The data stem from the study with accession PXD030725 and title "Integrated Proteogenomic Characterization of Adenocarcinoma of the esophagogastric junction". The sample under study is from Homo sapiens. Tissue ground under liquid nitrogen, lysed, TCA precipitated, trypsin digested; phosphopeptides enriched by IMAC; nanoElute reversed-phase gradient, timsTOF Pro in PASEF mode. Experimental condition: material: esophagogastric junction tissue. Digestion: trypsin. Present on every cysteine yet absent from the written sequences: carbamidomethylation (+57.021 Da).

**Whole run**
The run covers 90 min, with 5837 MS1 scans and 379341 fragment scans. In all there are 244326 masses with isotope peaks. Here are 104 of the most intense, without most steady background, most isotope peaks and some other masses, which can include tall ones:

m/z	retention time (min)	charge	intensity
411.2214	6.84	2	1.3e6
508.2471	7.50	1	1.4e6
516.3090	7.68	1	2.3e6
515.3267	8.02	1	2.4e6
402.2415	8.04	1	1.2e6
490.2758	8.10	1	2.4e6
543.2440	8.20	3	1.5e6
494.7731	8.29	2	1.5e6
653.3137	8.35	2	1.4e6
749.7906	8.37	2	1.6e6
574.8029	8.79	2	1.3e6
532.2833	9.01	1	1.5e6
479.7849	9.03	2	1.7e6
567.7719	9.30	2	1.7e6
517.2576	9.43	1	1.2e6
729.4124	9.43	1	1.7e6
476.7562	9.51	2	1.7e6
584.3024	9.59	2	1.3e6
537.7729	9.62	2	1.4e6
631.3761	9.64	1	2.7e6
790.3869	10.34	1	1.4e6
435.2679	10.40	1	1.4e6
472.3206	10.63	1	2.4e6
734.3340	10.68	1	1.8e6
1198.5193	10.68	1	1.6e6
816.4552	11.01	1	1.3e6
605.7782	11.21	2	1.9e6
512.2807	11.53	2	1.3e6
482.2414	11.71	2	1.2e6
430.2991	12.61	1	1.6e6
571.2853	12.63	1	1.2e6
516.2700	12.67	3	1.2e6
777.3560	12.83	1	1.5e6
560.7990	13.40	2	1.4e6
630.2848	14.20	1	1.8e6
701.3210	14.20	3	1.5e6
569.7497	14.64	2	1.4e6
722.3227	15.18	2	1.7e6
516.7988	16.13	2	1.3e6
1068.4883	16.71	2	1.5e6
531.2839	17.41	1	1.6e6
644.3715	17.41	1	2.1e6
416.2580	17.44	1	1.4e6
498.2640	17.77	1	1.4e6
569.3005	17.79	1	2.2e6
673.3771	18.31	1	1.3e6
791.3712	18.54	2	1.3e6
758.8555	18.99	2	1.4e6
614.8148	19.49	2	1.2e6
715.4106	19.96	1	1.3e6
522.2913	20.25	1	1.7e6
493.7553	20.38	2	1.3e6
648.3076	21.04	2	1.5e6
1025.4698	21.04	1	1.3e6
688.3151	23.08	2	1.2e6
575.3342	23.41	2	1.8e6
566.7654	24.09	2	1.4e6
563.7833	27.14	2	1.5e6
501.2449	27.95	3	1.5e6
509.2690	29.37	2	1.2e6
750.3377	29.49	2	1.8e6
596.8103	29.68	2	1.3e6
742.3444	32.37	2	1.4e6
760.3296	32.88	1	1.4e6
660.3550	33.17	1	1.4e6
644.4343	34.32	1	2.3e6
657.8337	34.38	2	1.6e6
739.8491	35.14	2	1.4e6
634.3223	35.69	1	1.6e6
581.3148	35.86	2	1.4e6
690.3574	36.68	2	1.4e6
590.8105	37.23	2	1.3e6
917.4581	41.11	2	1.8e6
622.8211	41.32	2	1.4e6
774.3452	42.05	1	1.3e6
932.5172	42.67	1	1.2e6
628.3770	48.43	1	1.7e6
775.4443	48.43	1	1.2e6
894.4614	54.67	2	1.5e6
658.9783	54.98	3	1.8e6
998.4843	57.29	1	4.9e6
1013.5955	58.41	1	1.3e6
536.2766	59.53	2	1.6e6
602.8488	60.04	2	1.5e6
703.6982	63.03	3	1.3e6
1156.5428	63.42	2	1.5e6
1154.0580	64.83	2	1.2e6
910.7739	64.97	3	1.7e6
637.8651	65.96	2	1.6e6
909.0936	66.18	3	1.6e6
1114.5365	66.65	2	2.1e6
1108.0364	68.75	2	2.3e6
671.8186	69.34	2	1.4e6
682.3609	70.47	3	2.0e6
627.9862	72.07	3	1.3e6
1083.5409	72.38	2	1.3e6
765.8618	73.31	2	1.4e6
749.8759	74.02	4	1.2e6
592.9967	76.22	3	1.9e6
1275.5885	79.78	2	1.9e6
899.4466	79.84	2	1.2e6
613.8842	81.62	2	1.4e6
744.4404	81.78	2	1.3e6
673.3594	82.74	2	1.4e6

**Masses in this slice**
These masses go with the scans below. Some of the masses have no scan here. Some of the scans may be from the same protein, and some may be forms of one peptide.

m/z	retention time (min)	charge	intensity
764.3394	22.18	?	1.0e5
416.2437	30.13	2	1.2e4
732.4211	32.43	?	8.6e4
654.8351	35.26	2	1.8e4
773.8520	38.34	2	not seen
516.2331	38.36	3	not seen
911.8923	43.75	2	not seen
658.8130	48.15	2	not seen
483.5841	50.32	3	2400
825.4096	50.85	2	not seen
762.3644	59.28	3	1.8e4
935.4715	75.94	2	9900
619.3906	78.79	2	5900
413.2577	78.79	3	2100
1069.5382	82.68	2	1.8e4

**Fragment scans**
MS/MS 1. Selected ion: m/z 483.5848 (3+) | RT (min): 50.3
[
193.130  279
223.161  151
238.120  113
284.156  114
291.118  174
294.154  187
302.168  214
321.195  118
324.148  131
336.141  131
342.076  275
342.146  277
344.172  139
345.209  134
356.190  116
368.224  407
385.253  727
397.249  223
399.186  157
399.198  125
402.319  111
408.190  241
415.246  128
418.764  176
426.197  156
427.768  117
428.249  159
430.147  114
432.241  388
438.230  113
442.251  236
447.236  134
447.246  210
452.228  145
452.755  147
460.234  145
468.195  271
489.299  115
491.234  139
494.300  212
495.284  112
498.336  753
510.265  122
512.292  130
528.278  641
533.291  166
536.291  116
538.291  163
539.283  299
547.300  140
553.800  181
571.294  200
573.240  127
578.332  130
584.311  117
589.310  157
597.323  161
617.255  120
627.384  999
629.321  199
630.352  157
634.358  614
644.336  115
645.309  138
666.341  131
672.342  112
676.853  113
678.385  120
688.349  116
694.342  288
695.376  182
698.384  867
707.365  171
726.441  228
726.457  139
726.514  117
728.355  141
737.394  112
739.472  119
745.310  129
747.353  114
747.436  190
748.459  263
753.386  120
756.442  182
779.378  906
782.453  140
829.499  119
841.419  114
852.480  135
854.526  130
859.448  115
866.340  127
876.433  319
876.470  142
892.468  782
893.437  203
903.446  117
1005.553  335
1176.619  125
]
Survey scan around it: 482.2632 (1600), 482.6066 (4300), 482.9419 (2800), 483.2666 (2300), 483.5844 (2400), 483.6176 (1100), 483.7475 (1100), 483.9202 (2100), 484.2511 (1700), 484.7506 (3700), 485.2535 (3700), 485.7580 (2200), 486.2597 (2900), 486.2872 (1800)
Assignments: {"y4": 528.278, "y6 +NH": 779.378, "y7 +L": 892.468, "y8 +L": 1005.553, "y9^2+ +T": 553.800, "y10^2+ +S": 597.323, "y4-H2O": 510.265, "y7-NH3^2+": 438.230, "y10-NH3": 1176.619, "b3-H2O": 238.120, "b5-H2O": 426.197, "b6-H2O": 539.283}
Candidate: PSASTLLNHSFFK
How sure: 0.85

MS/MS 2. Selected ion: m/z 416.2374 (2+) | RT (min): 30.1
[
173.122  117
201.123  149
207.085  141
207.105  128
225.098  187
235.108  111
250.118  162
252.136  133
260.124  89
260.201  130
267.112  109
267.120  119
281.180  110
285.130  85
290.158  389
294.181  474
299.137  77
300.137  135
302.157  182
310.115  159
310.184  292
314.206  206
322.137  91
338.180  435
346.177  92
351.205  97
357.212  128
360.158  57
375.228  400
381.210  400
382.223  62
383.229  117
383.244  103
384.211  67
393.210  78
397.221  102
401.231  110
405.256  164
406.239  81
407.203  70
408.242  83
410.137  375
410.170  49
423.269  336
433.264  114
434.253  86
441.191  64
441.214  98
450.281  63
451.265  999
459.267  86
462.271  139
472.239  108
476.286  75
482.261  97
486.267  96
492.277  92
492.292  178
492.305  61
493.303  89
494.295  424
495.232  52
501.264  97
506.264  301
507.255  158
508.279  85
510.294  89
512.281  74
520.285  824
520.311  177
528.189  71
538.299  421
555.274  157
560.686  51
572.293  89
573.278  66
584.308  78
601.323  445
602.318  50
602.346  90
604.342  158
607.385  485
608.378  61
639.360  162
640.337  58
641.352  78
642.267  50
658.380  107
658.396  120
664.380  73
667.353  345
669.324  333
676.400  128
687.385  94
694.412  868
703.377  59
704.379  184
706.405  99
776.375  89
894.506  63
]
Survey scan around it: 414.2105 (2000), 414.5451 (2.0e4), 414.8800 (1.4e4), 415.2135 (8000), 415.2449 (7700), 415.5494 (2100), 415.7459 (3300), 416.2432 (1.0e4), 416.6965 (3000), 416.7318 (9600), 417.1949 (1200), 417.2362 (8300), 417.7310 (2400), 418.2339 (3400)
Assignments: {"y2 +FK": 294.181, "y3 +S": 381.210, "y4 +L": 494.295, "y5 +L": 607.385, "y6 +S": 694.412, "b2 +HS": 225.098, "b3 +L": 338.180, "b4 +L": 451.265, "b5 +S": 538.299, "y4-H2O": 476.286, "y6-H2O": 676.400, "b2-H2O": 207.085, "b5-H2O": 520.285, "b6-H2O": 667.353, "a3": 310.184, "a4": 423.269, "internal-SLL": 314.206}
Candidate: HSLLSFK
How sure: 0.99
From: Probable ATP-dependent RNA helicase DDX60 (DDX60, Q8IY21) (or a close relative)

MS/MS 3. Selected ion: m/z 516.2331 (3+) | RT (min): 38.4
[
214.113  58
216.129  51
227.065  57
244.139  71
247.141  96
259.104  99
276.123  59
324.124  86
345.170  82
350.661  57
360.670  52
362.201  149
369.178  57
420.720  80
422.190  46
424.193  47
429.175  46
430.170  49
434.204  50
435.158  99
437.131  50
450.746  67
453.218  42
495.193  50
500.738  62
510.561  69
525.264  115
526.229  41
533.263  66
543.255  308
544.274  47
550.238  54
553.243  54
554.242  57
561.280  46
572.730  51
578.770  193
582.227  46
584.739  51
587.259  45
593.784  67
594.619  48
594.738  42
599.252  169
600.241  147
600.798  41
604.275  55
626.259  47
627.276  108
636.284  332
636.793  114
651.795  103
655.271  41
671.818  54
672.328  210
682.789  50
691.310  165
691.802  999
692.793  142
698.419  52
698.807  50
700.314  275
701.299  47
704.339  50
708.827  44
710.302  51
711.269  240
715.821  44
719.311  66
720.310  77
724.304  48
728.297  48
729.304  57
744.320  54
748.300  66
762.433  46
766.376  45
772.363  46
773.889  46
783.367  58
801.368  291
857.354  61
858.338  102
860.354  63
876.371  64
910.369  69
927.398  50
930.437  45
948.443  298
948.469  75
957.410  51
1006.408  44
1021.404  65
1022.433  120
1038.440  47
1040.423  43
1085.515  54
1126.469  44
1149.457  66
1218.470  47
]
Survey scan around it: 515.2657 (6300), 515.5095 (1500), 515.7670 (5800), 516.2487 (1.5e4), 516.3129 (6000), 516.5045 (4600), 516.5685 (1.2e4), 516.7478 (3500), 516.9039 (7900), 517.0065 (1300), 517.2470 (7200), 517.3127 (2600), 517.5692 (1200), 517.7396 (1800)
Assignments: {"y3 +QSK": 362.201, "y4 +Y": 525.264, "y5 +F": 672.328, "y6 +E": 801.368, "y7 +F": 948.443, "y8 +H": 1085.515, "y8^2+": 543.255, "y9^2+ +A": 578.770, "y10^2+ +D": 636.284, "y11^2+ +Q": 700.314, "b5": 599.252, "b8 +FEF": 1022.433, "y3-NH3": 345.170, "y6-H2O": 783.367, "y7-H2O": 930.437, "y10-H2O^2+": 627.276, "y11-H2O^2+": 691.310, "b2-NH3": 259.104, "b5-NH3": 582.227, "b6-H2O": 728.297, "b6-NH3": 729.304, "b7-H2O": 857.354, "b7-NH3": 858.338, "b7-H2O^2+": 429.175, "b9-NH3^2+": 584.739, "b11-H2O^2+": 691.802, "prec-NH3^3+": 510.561, "internal-FYQS": 526.229}
Candidate: FQDAHFEFYQSK
How sure: 0.99
From: Probable ATP-dependent RNA helicase DDX60 (DDX60, Q8IY21)

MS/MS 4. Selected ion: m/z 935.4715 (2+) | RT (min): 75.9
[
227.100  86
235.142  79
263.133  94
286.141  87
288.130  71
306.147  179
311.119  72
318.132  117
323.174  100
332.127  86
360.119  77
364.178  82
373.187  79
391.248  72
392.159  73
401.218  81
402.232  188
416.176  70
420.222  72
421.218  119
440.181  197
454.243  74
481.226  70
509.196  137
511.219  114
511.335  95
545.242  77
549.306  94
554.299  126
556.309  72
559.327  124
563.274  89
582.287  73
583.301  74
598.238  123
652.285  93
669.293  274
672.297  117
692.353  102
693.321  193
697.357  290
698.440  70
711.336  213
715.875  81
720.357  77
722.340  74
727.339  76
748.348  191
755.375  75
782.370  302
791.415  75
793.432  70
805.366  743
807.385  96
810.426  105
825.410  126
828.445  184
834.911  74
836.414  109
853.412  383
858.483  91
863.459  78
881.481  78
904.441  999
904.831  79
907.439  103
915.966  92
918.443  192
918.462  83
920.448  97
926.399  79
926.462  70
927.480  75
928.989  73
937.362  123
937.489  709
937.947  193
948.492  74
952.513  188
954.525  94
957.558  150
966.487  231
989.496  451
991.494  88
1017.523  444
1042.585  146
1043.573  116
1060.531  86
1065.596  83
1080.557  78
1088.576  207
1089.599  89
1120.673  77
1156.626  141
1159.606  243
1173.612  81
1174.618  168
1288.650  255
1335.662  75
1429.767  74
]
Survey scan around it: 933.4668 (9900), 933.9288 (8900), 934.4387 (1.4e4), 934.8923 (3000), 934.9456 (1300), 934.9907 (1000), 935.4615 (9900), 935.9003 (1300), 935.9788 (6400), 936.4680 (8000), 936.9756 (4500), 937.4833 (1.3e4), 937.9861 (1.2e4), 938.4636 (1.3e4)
Assignments: {"y7": 807.385, "y8 +P": 904.441, "y9 +I": 1017.523, "y10 +A": 1088.576, "y11 +A": 1159.606, "y12 +E": 1288.650, "b5": 582.287, "b6 +E": 711.336, "b7 +A": 782.370, "b8 +A": 853.412, "b9 +I": 966.487, "y15-NH3^2+": 834.911, "b4-H2O": 401.218, "b6-H2O": 693.321, "b9-H2O": 948.492, "a5": 554.299, "a8": 825.410, "prec-H2O^2+": 926.462, "internal-FYE": 440.181, "internal-FYEA": 511.219}
Candidate: LASFYEAAIPEMESAIK
How sure: 0.90
From: Activating signal cointegrator 1 complex subunit 2 (ASCC2, Q9H1I8)

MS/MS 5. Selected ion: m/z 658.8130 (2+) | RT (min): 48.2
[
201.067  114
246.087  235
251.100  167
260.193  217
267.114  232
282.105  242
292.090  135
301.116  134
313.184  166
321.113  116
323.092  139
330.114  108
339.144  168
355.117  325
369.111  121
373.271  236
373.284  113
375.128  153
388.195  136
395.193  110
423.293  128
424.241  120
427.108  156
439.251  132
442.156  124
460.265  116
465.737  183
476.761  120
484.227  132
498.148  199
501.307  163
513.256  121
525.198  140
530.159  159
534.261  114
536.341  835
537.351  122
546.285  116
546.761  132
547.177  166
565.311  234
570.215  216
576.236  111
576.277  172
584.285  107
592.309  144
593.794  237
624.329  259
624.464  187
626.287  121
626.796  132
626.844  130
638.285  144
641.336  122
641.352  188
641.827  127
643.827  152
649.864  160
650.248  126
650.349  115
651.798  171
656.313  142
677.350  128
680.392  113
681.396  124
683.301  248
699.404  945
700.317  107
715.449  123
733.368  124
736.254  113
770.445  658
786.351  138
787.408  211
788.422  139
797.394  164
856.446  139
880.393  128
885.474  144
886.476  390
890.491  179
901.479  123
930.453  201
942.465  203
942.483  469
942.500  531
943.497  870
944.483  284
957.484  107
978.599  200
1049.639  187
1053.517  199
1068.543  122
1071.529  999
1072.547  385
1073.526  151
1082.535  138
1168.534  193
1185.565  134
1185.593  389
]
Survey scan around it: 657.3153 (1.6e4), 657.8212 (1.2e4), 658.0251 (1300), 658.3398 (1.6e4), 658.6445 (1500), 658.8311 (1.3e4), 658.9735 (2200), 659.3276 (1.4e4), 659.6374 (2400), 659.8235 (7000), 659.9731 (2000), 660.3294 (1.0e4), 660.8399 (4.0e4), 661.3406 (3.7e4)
Assignments: {"y2 +LK": 260.193, "y3 +L": 373.284, "y4 +Y": 536.341, "y5 +Y": 699.404, "y6 +A": 770.445, "y7 +D": 885.474, "y8 +G": 942.500, "y9 +E": 1071.529, "y10 +N": 1185.565, "b2 +MN": 246.087, "b3 +E": 375.128, "b5 +GD": 547.177, "y9-H2O": 1053.517, "y10-NH3": 1168.534, "y10-H2O^2+": 584.285, "b5-NH3": 530.159}
Candidate: MNEGDAYYLLK
How sure: 0.99
From: Probable ATP-dependent RNA helicase DDX60 (DDX60, Q8IY21)

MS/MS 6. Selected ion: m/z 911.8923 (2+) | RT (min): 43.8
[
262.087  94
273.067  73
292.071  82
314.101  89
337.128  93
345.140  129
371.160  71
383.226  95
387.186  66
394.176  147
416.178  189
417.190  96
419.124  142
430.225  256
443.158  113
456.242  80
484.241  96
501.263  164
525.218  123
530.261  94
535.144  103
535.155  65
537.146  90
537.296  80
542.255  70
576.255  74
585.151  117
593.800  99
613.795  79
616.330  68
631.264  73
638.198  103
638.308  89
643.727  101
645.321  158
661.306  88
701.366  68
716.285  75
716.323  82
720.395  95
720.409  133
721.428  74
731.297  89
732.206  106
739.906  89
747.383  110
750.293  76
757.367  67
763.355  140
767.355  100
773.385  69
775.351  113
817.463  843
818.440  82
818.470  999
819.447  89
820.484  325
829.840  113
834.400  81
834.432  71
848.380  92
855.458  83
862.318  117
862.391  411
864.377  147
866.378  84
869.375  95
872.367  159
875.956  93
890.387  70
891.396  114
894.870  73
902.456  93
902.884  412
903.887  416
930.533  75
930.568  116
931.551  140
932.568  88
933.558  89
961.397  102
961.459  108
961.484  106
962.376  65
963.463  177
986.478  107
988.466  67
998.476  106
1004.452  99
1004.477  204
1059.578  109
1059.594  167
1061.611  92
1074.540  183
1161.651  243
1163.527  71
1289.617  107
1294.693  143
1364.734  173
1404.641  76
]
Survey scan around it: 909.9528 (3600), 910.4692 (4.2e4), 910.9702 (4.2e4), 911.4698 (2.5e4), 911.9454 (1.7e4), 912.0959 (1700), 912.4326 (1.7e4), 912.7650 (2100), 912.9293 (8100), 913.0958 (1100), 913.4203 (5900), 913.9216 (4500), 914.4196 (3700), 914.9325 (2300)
Assignments: {"y3 +SCK": 394.176, "y4 +M": 525.218, "y5 +L": 638.308, "y6 +H": 775.351, "y7 +S": 862.391, "y8 +V": 961.459, "y9 +L": 1074.540, "y11 +SQ": 1289.617, "y11^2+": 645.321, "y12 +D": 1404.641, "y13^2+ +E": 767.355, "b3 +ECE": 419.124, "b7": 862.318, "b8 +V": 961.397, "b6-NH3": 732.206, "b14-H2O^2+": 829.840, "a2": 262.087, "prec-H2O^2+": 902.884}
Candidate: ECEDSQLVSHLMSCK
How sure: 0.99
From: Probable ATP-dependent RNA helicase DDX60 (DDX60, Q8IY21) (or a close relative)
Apparently also in the isolation window: AASDIAMTELPPTHPIR/2 at m/z 910.47, with b4 345.140, y7 817.463, b9 890.387, y9 1059.594

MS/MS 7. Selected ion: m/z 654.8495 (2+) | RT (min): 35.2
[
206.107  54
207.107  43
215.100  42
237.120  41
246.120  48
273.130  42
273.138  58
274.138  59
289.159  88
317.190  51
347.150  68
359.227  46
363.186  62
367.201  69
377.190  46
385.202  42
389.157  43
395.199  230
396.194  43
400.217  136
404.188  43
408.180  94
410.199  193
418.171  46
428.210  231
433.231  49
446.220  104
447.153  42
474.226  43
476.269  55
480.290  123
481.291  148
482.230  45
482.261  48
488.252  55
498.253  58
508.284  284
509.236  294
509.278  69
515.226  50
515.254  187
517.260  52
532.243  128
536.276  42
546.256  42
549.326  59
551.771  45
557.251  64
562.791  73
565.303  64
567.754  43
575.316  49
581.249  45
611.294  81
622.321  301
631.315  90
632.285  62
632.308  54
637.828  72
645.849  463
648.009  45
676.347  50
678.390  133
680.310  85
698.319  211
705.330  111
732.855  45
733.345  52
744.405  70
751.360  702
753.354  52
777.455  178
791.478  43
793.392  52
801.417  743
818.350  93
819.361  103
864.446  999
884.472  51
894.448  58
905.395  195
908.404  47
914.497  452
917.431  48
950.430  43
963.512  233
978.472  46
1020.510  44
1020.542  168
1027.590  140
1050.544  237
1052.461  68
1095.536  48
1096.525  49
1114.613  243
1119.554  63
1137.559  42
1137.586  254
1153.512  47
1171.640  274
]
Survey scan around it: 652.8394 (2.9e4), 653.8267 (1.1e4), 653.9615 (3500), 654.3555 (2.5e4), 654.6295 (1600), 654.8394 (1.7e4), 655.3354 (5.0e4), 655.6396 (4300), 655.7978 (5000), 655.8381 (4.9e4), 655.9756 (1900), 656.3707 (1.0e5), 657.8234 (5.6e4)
Assignments: {"y2 +NR": 289.159, "y3 +D": 404.188, "y4 +Q": 532.243, "y5 +V": 631.315, "y6 +L": 744.405, "y7 +G": 801.417, "y8 +I": 914.497, "y9 +L": 1027.590, "y10 +S": 1114.613, "y11 +G": 1171.640, "b4": 395.199, "b5 +I": 508.284, "b6 +G": 565.303, "b7 +L": 678.390, "b8 +V": 777.455, "b10 +QD": 1020.542, "y4-NH3": 515.226, "b4-H2O": 377.190, "a5": 480.290, "prec-H2O^2+": 645.849}
Candidate: HGSLIGLVQDNR
How sure: 0.99
From: Probable ATP-dependent RNA helicase DDX60 (DDX60, Q8IY21)
Apparently also in the isolation window: TASSVIELTCTK/2 at m/z 655.33, with b5 446.220, y4 509.236, y5 622.321, y6 751.360, y7 864.446, y8 963.512, y9 1050.544

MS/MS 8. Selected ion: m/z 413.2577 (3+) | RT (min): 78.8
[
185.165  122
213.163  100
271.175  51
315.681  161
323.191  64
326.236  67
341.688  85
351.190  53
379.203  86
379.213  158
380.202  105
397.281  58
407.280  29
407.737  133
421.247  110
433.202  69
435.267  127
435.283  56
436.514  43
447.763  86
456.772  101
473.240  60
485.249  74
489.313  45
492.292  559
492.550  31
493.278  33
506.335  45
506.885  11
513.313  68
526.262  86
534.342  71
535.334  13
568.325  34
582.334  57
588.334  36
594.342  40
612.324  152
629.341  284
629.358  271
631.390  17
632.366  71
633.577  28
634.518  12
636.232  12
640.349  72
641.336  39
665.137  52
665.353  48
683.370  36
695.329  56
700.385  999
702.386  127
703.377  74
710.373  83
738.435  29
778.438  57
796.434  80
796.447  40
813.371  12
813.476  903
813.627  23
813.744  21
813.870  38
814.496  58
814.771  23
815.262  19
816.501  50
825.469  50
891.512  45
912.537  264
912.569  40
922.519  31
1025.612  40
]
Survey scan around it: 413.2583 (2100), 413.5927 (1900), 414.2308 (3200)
Assignments: {"y3 +FGR": 379.213, "y4 +L": 492.292, "y5 +H": 629.358, "y6 +A": 700.385, "y7 +L": 813.476, "y8 +V": 912.537, "y8^2+": 456.772, "y9 +L": 1025.612, "y9^2+": 513.313, "b2 +LV": 213.163, "y5-NH3": 612.324, "y6-NH3": 683.370, "y7-NH3": 796.447, "a2": 185.165, "internal-LVLA": 397.281, "internal-LAHL": 435.267}
Candidate: LVLVLAHLFGR
How sure: 0.99
From: Probable ATP-dependent RNA helicase DDX60 (DDX60, Q8IY21)

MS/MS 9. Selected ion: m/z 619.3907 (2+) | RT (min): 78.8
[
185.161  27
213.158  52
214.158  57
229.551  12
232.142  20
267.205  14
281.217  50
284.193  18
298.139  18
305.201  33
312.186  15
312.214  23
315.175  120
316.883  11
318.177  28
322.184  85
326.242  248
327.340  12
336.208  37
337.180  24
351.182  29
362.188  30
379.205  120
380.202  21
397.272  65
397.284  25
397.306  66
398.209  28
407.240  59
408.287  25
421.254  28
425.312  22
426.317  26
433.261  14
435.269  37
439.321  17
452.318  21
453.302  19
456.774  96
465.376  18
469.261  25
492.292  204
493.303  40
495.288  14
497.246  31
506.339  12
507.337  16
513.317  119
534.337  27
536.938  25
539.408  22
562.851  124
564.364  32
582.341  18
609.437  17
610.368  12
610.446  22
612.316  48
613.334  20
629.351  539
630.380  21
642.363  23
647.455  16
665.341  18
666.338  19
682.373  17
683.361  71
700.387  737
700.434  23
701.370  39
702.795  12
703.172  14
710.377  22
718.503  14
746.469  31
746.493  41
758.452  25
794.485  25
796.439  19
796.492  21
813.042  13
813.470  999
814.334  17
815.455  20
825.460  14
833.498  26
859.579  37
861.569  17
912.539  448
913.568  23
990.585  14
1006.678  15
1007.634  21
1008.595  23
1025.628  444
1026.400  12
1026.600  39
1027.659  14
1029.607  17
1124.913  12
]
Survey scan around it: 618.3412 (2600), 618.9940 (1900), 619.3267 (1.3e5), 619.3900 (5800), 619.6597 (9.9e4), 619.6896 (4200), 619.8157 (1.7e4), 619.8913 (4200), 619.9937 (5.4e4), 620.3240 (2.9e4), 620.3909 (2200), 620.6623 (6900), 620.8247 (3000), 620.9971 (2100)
Same neutral mass as scan 8, in a different charge state and at about the same time. The peaks in common include that scan's y4, y5, y6, y7, y8, y8^2+, y9 and y9^2+.
Assignments: {"y2 +GR": 232.142, "y3 +F": 379.205, "y4 +L": 492.292, "y5 +H": 629.351, "y5^2+": 315.175, "y6 +A": 700.387, "y7 +L": 813.470, "y7^2+": 407.240, "y8 +V": 912.539, "y8^2+": 456.774, "y9 +L": 1025.628, "y9^2+": 513.317, "y10^2+ +V": 562.851, "b2 +LV": 213.158, "b3 +L": 326.242, "b4 +V": 425.312, "b6 +LA": 609.437, "b7 +H": 746.493, "b8 +L": 859.579, "y6-NH3": 683.361, "y7-NH3": 796.439, "y9-NH3": 1008.595, "internal-VLAH": 421.254, "internal-LAHL": 435.269}
Candidate: LVLVLAHLFGR
How sure: 0.99
From: Probable ATP-dependent RNA helicase DDX60 (DDX60, Q8IY21)

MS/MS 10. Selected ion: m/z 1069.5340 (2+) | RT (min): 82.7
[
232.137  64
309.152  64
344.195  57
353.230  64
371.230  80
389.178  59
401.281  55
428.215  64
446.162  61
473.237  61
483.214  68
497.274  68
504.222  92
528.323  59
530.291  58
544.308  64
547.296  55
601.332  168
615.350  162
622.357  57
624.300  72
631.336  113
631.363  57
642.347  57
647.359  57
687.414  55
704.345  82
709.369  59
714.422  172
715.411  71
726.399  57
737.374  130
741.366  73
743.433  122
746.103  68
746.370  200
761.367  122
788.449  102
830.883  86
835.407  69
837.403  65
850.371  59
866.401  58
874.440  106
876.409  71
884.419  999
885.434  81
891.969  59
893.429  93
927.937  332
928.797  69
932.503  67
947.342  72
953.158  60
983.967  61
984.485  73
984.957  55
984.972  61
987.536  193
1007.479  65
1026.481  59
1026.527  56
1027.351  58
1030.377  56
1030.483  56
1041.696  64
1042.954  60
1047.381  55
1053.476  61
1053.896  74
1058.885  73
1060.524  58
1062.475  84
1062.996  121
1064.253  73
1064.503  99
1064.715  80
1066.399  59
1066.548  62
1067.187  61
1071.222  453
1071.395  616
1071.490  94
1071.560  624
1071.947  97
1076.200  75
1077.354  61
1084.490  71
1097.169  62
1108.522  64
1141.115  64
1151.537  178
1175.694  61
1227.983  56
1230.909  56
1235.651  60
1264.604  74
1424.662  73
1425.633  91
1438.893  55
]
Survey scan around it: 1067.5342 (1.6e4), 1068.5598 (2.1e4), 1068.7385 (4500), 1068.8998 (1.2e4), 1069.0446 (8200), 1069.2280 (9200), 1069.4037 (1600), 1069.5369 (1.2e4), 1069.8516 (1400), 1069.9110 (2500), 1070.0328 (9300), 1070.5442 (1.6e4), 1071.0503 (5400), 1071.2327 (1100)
Assignments: {"y3 +LLR": 401.281, "y5 +DD": 631.336, "y6 +D": 746.370, "y7 +F": 893.429, "y8 +N": 1007.479, "y9 +G": 1064.503, "y10 +S": 1151.537, "y11 +L": 1264.604, "y12 +C": 1424.662, "y15^2+ +PFV": 884.419, "y16^2+ +S": 927.937, "y17^2+ +I": 984.485, "b4": 371.230, "b6 +PF": 615.350, "b7 +V": 714.422, "b8 +C": 874.440, "b9 +L": 987.536, "y7-NH3": 876.409, "y11-NH3^2+": 624.300, "prec-H2O^2+": 1060.524, "internal-PFV": 344.195, "internal-PFVCLS": 704.345}
Candidate: VAISPFVCLSGNFDDDLLR
How sure: 0.99
From: Probable ATP-dependent RNA helicase DDX60 (DDX60, Q8IY21)

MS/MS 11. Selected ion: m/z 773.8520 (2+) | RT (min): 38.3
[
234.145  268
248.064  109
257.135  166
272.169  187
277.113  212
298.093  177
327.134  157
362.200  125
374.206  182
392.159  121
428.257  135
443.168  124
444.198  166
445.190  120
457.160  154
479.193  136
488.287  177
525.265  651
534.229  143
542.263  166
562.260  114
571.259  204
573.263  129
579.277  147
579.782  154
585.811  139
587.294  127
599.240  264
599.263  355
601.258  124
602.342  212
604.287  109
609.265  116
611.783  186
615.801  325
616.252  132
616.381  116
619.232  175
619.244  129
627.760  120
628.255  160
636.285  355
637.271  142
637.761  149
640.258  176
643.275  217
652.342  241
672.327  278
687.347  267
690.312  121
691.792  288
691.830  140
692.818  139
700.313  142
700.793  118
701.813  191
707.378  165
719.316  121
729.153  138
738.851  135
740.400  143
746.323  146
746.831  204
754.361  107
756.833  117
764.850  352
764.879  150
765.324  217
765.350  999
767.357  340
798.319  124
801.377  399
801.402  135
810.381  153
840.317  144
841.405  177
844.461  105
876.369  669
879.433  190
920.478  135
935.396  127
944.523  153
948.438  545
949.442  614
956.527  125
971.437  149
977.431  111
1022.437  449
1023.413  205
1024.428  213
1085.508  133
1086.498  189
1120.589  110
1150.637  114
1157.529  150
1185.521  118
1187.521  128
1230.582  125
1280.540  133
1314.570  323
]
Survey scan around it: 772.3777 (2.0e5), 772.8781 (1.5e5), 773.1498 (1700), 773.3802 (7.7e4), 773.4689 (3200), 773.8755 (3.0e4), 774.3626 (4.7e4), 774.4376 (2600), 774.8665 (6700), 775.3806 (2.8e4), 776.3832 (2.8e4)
The same neutral mass as scan 3, at another charge and at about the same time. Recurring here: that scan's y3, y4, y5, y6, y7, y8, y10^2+ and y11^2+.
Assignments: {"y2 +SK": 234.145, "y3 +Q": 362.200, "y4 +Y": 525.265, "y5 +F": 672.327, "y6 +E": 801.377, "y7 +F": 948.438, "y8 +H": 1085.508, "y10^2+ +DA": 636.285, "y11^2+ +Q": 700.313, "b5": 599.263, "b6 +F": 746.323, "b8 +EF": 1022.437, "b9 +Y": 1185.521, "b11^2+ +QS": 700.793, "b11-H2O^2+": 691.792, "a5": 571.259, "prec-H2O^2+": 764.850, "prec-NH3^2+": 765.350, "y7 iso1": 949.442}
Candidate: FQDAHFEFYQSK
How sure: 0.99
From: Probable ATP-dependent RNA helicase DDX60 (DDX60, Q8IY21)

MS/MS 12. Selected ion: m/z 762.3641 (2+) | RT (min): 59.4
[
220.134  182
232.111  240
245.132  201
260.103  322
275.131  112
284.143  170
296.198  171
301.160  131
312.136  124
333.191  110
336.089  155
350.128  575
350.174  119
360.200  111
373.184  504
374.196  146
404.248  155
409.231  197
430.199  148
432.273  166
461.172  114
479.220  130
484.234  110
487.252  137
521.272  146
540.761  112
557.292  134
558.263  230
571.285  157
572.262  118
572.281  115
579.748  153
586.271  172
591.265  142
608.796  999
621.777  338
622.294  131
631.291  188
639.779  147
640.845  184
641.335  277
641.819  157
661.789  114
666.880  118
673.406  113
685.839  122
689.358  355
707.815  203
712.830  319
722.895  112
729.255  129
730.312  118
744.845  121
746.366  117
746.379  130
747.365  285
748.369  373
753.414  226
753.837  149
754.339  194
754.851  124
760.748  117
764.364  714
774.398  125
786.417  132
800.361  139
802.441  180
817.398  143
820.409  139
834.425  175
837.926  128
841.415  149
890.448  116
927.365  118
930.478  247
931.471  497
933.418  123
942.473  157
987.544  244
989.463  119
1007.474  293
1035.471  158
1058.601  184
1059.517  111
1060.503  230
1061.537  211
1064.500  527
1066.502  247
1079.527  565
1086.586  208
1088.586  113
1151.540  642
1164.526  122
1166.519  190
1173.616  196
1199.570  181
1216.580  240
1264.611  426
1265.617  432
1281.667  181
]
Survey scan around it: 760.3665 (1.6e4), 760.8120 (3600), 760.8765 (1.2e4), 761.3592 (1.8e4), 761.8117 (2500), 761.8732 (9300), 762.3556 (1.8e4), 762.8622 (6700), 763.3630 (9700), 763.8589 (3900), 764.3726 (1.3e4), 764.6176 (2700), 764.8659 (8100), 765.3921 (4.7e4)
Against scan 10, this peptide measures about 614.34 Da lighter. Shared peaks include that scan's y6, y8, y9, y10 and y11. Shifted by that mass: scan 10's b8 to 260.103 (b2 here).
Assignments: {"y6": 746.366, "y8 +NF": 1007.474, "y9 +G": 1064.500, "y10 +S": 1151.540, "y11 +L": 1264.611, "y12^2+ +C": 712.830, "b2 +VC": 260.103, "b3 +L": 373.184, "b6 +SGN": 631.291, "y8-H2O": 989.463, "a2": 232.111, "prec-NH3^2+": 753.837, "prec-NH3^2+ iso1": 754.339, "y11 iso1": 1265.617}
Candidate: VCLSGNFDDDLLR
How sure: 0.99
From: Probable ATP-dependent RNA helicase DDX60 (DDX60, Q8IY21)

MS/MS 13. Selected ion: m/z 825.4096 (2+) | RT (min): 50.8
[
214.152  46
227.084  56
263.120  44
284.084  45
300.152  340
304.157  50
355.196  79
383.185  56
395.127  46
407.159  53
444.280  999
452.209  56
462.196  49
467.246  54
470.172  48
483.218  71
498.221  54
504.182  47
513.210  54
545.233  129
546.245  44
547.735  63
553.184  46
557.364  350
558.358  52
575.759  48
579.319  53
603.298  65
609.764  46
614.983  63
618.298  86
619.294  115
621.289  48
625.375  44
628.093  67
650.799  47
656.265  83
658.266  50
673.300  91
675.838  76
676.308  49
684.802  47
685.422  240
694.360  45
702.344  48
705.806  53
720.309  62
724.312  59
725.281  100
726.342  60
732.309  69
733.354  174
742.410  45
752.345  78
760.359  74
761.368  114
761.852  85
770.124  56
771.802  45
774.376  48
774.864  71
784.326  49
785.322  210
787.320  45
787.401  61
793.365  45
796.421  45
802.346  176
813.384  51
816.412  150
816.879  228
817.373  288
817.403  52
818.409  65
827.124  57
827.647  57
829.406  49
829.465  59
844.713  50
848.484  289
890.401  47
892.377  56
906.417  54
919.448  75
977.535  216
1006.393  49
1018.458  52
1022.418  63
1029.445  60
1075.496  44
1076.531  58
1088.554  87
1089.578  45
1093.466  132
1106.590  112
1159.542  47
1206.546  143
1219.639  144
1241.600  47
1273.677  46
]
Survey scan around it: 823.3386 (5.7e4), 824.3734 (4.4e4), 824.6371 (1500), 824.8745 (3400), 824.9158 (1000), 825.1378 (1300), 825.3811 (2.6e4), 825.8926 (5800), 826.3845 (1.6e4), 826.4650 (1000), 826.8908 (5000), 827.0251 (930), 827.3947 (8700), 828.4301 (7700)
Assignments: {"y4": 444.280, "y5 +L": 557.364, "y6 +Q": 685.422, "y7 +Y": 848.484, "y8 +E": 977.535, "y10 +NQ": 1219.639, "y11^2+ +M": 675.838, "y12^2+ +D": 733.354, "b3 +LAD": 300.152, "b5 +MN": 545.233, "b6 +Q": 673.300, "b7 +E": 802.346, "b9 +YQ": 1093.466, "b10 +L": 1206.546, "y9-NH3": 1088.554, "y13-NH3^2+": 760.359, "b6-NH3": 656.265, "b7-H2O": 784.326, "b7-NH3": 785.322, "prec-H2O^2+": 816.412}
Candidate: LADMNQEYQLPLSK
How sure: 0.99
From: Probable ATP-dependent RNA helicase DDX60 (DDX60, Q8IY21)

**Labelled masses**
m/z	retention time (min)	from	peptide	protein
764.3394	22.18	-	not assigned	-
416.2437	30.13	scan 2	HSLLSFK	DDX60 (or a close relative)
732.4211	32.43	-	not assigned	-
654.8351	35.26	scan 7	HGSLIGLVQDNR	DDX60
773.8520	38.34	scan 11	FQDAHFEFYQSK	DDX60
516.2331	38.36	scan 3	FQDAHFEFYQSK	DDX60
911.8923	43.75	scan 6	ECEDSQLVSHLMSCK	DDX60 (or a close relative)
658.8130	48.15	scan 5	MNEGDAYYLLK	DDX60
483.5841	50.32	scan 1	PSASTLLNHSFFK	-
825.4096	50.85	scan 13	LADMNQEYQLPLSK	DDX60
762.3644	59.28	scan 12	VCLSGNFDDDLLR	DDX60
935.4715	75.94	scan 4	LASFYEAAIPEMESAIK	ASCC2
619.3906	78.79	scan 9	LVLVLAHLFGR	DDX60
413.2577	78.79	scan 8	LVLVLAHLFGR	DDX60
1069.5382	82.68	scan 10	VAISPFVCLSGNFDDDLLR	DDX60

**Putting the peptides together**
- Scans 2, 3, 5, 6, 7, 8, 9, 10, 11, 12 and 13: 9 peptides of Probable ATP-dependent RNA helicase DDX60 (DDX60, Q8IY21). These scans cover residues 1395-1401, 1483-1493, 1500-1511, 1546-1559, 1566-1580, 1584-1602 and 1648-1670 of its 1712 residues. 2 of the peptides could also come from a close relative.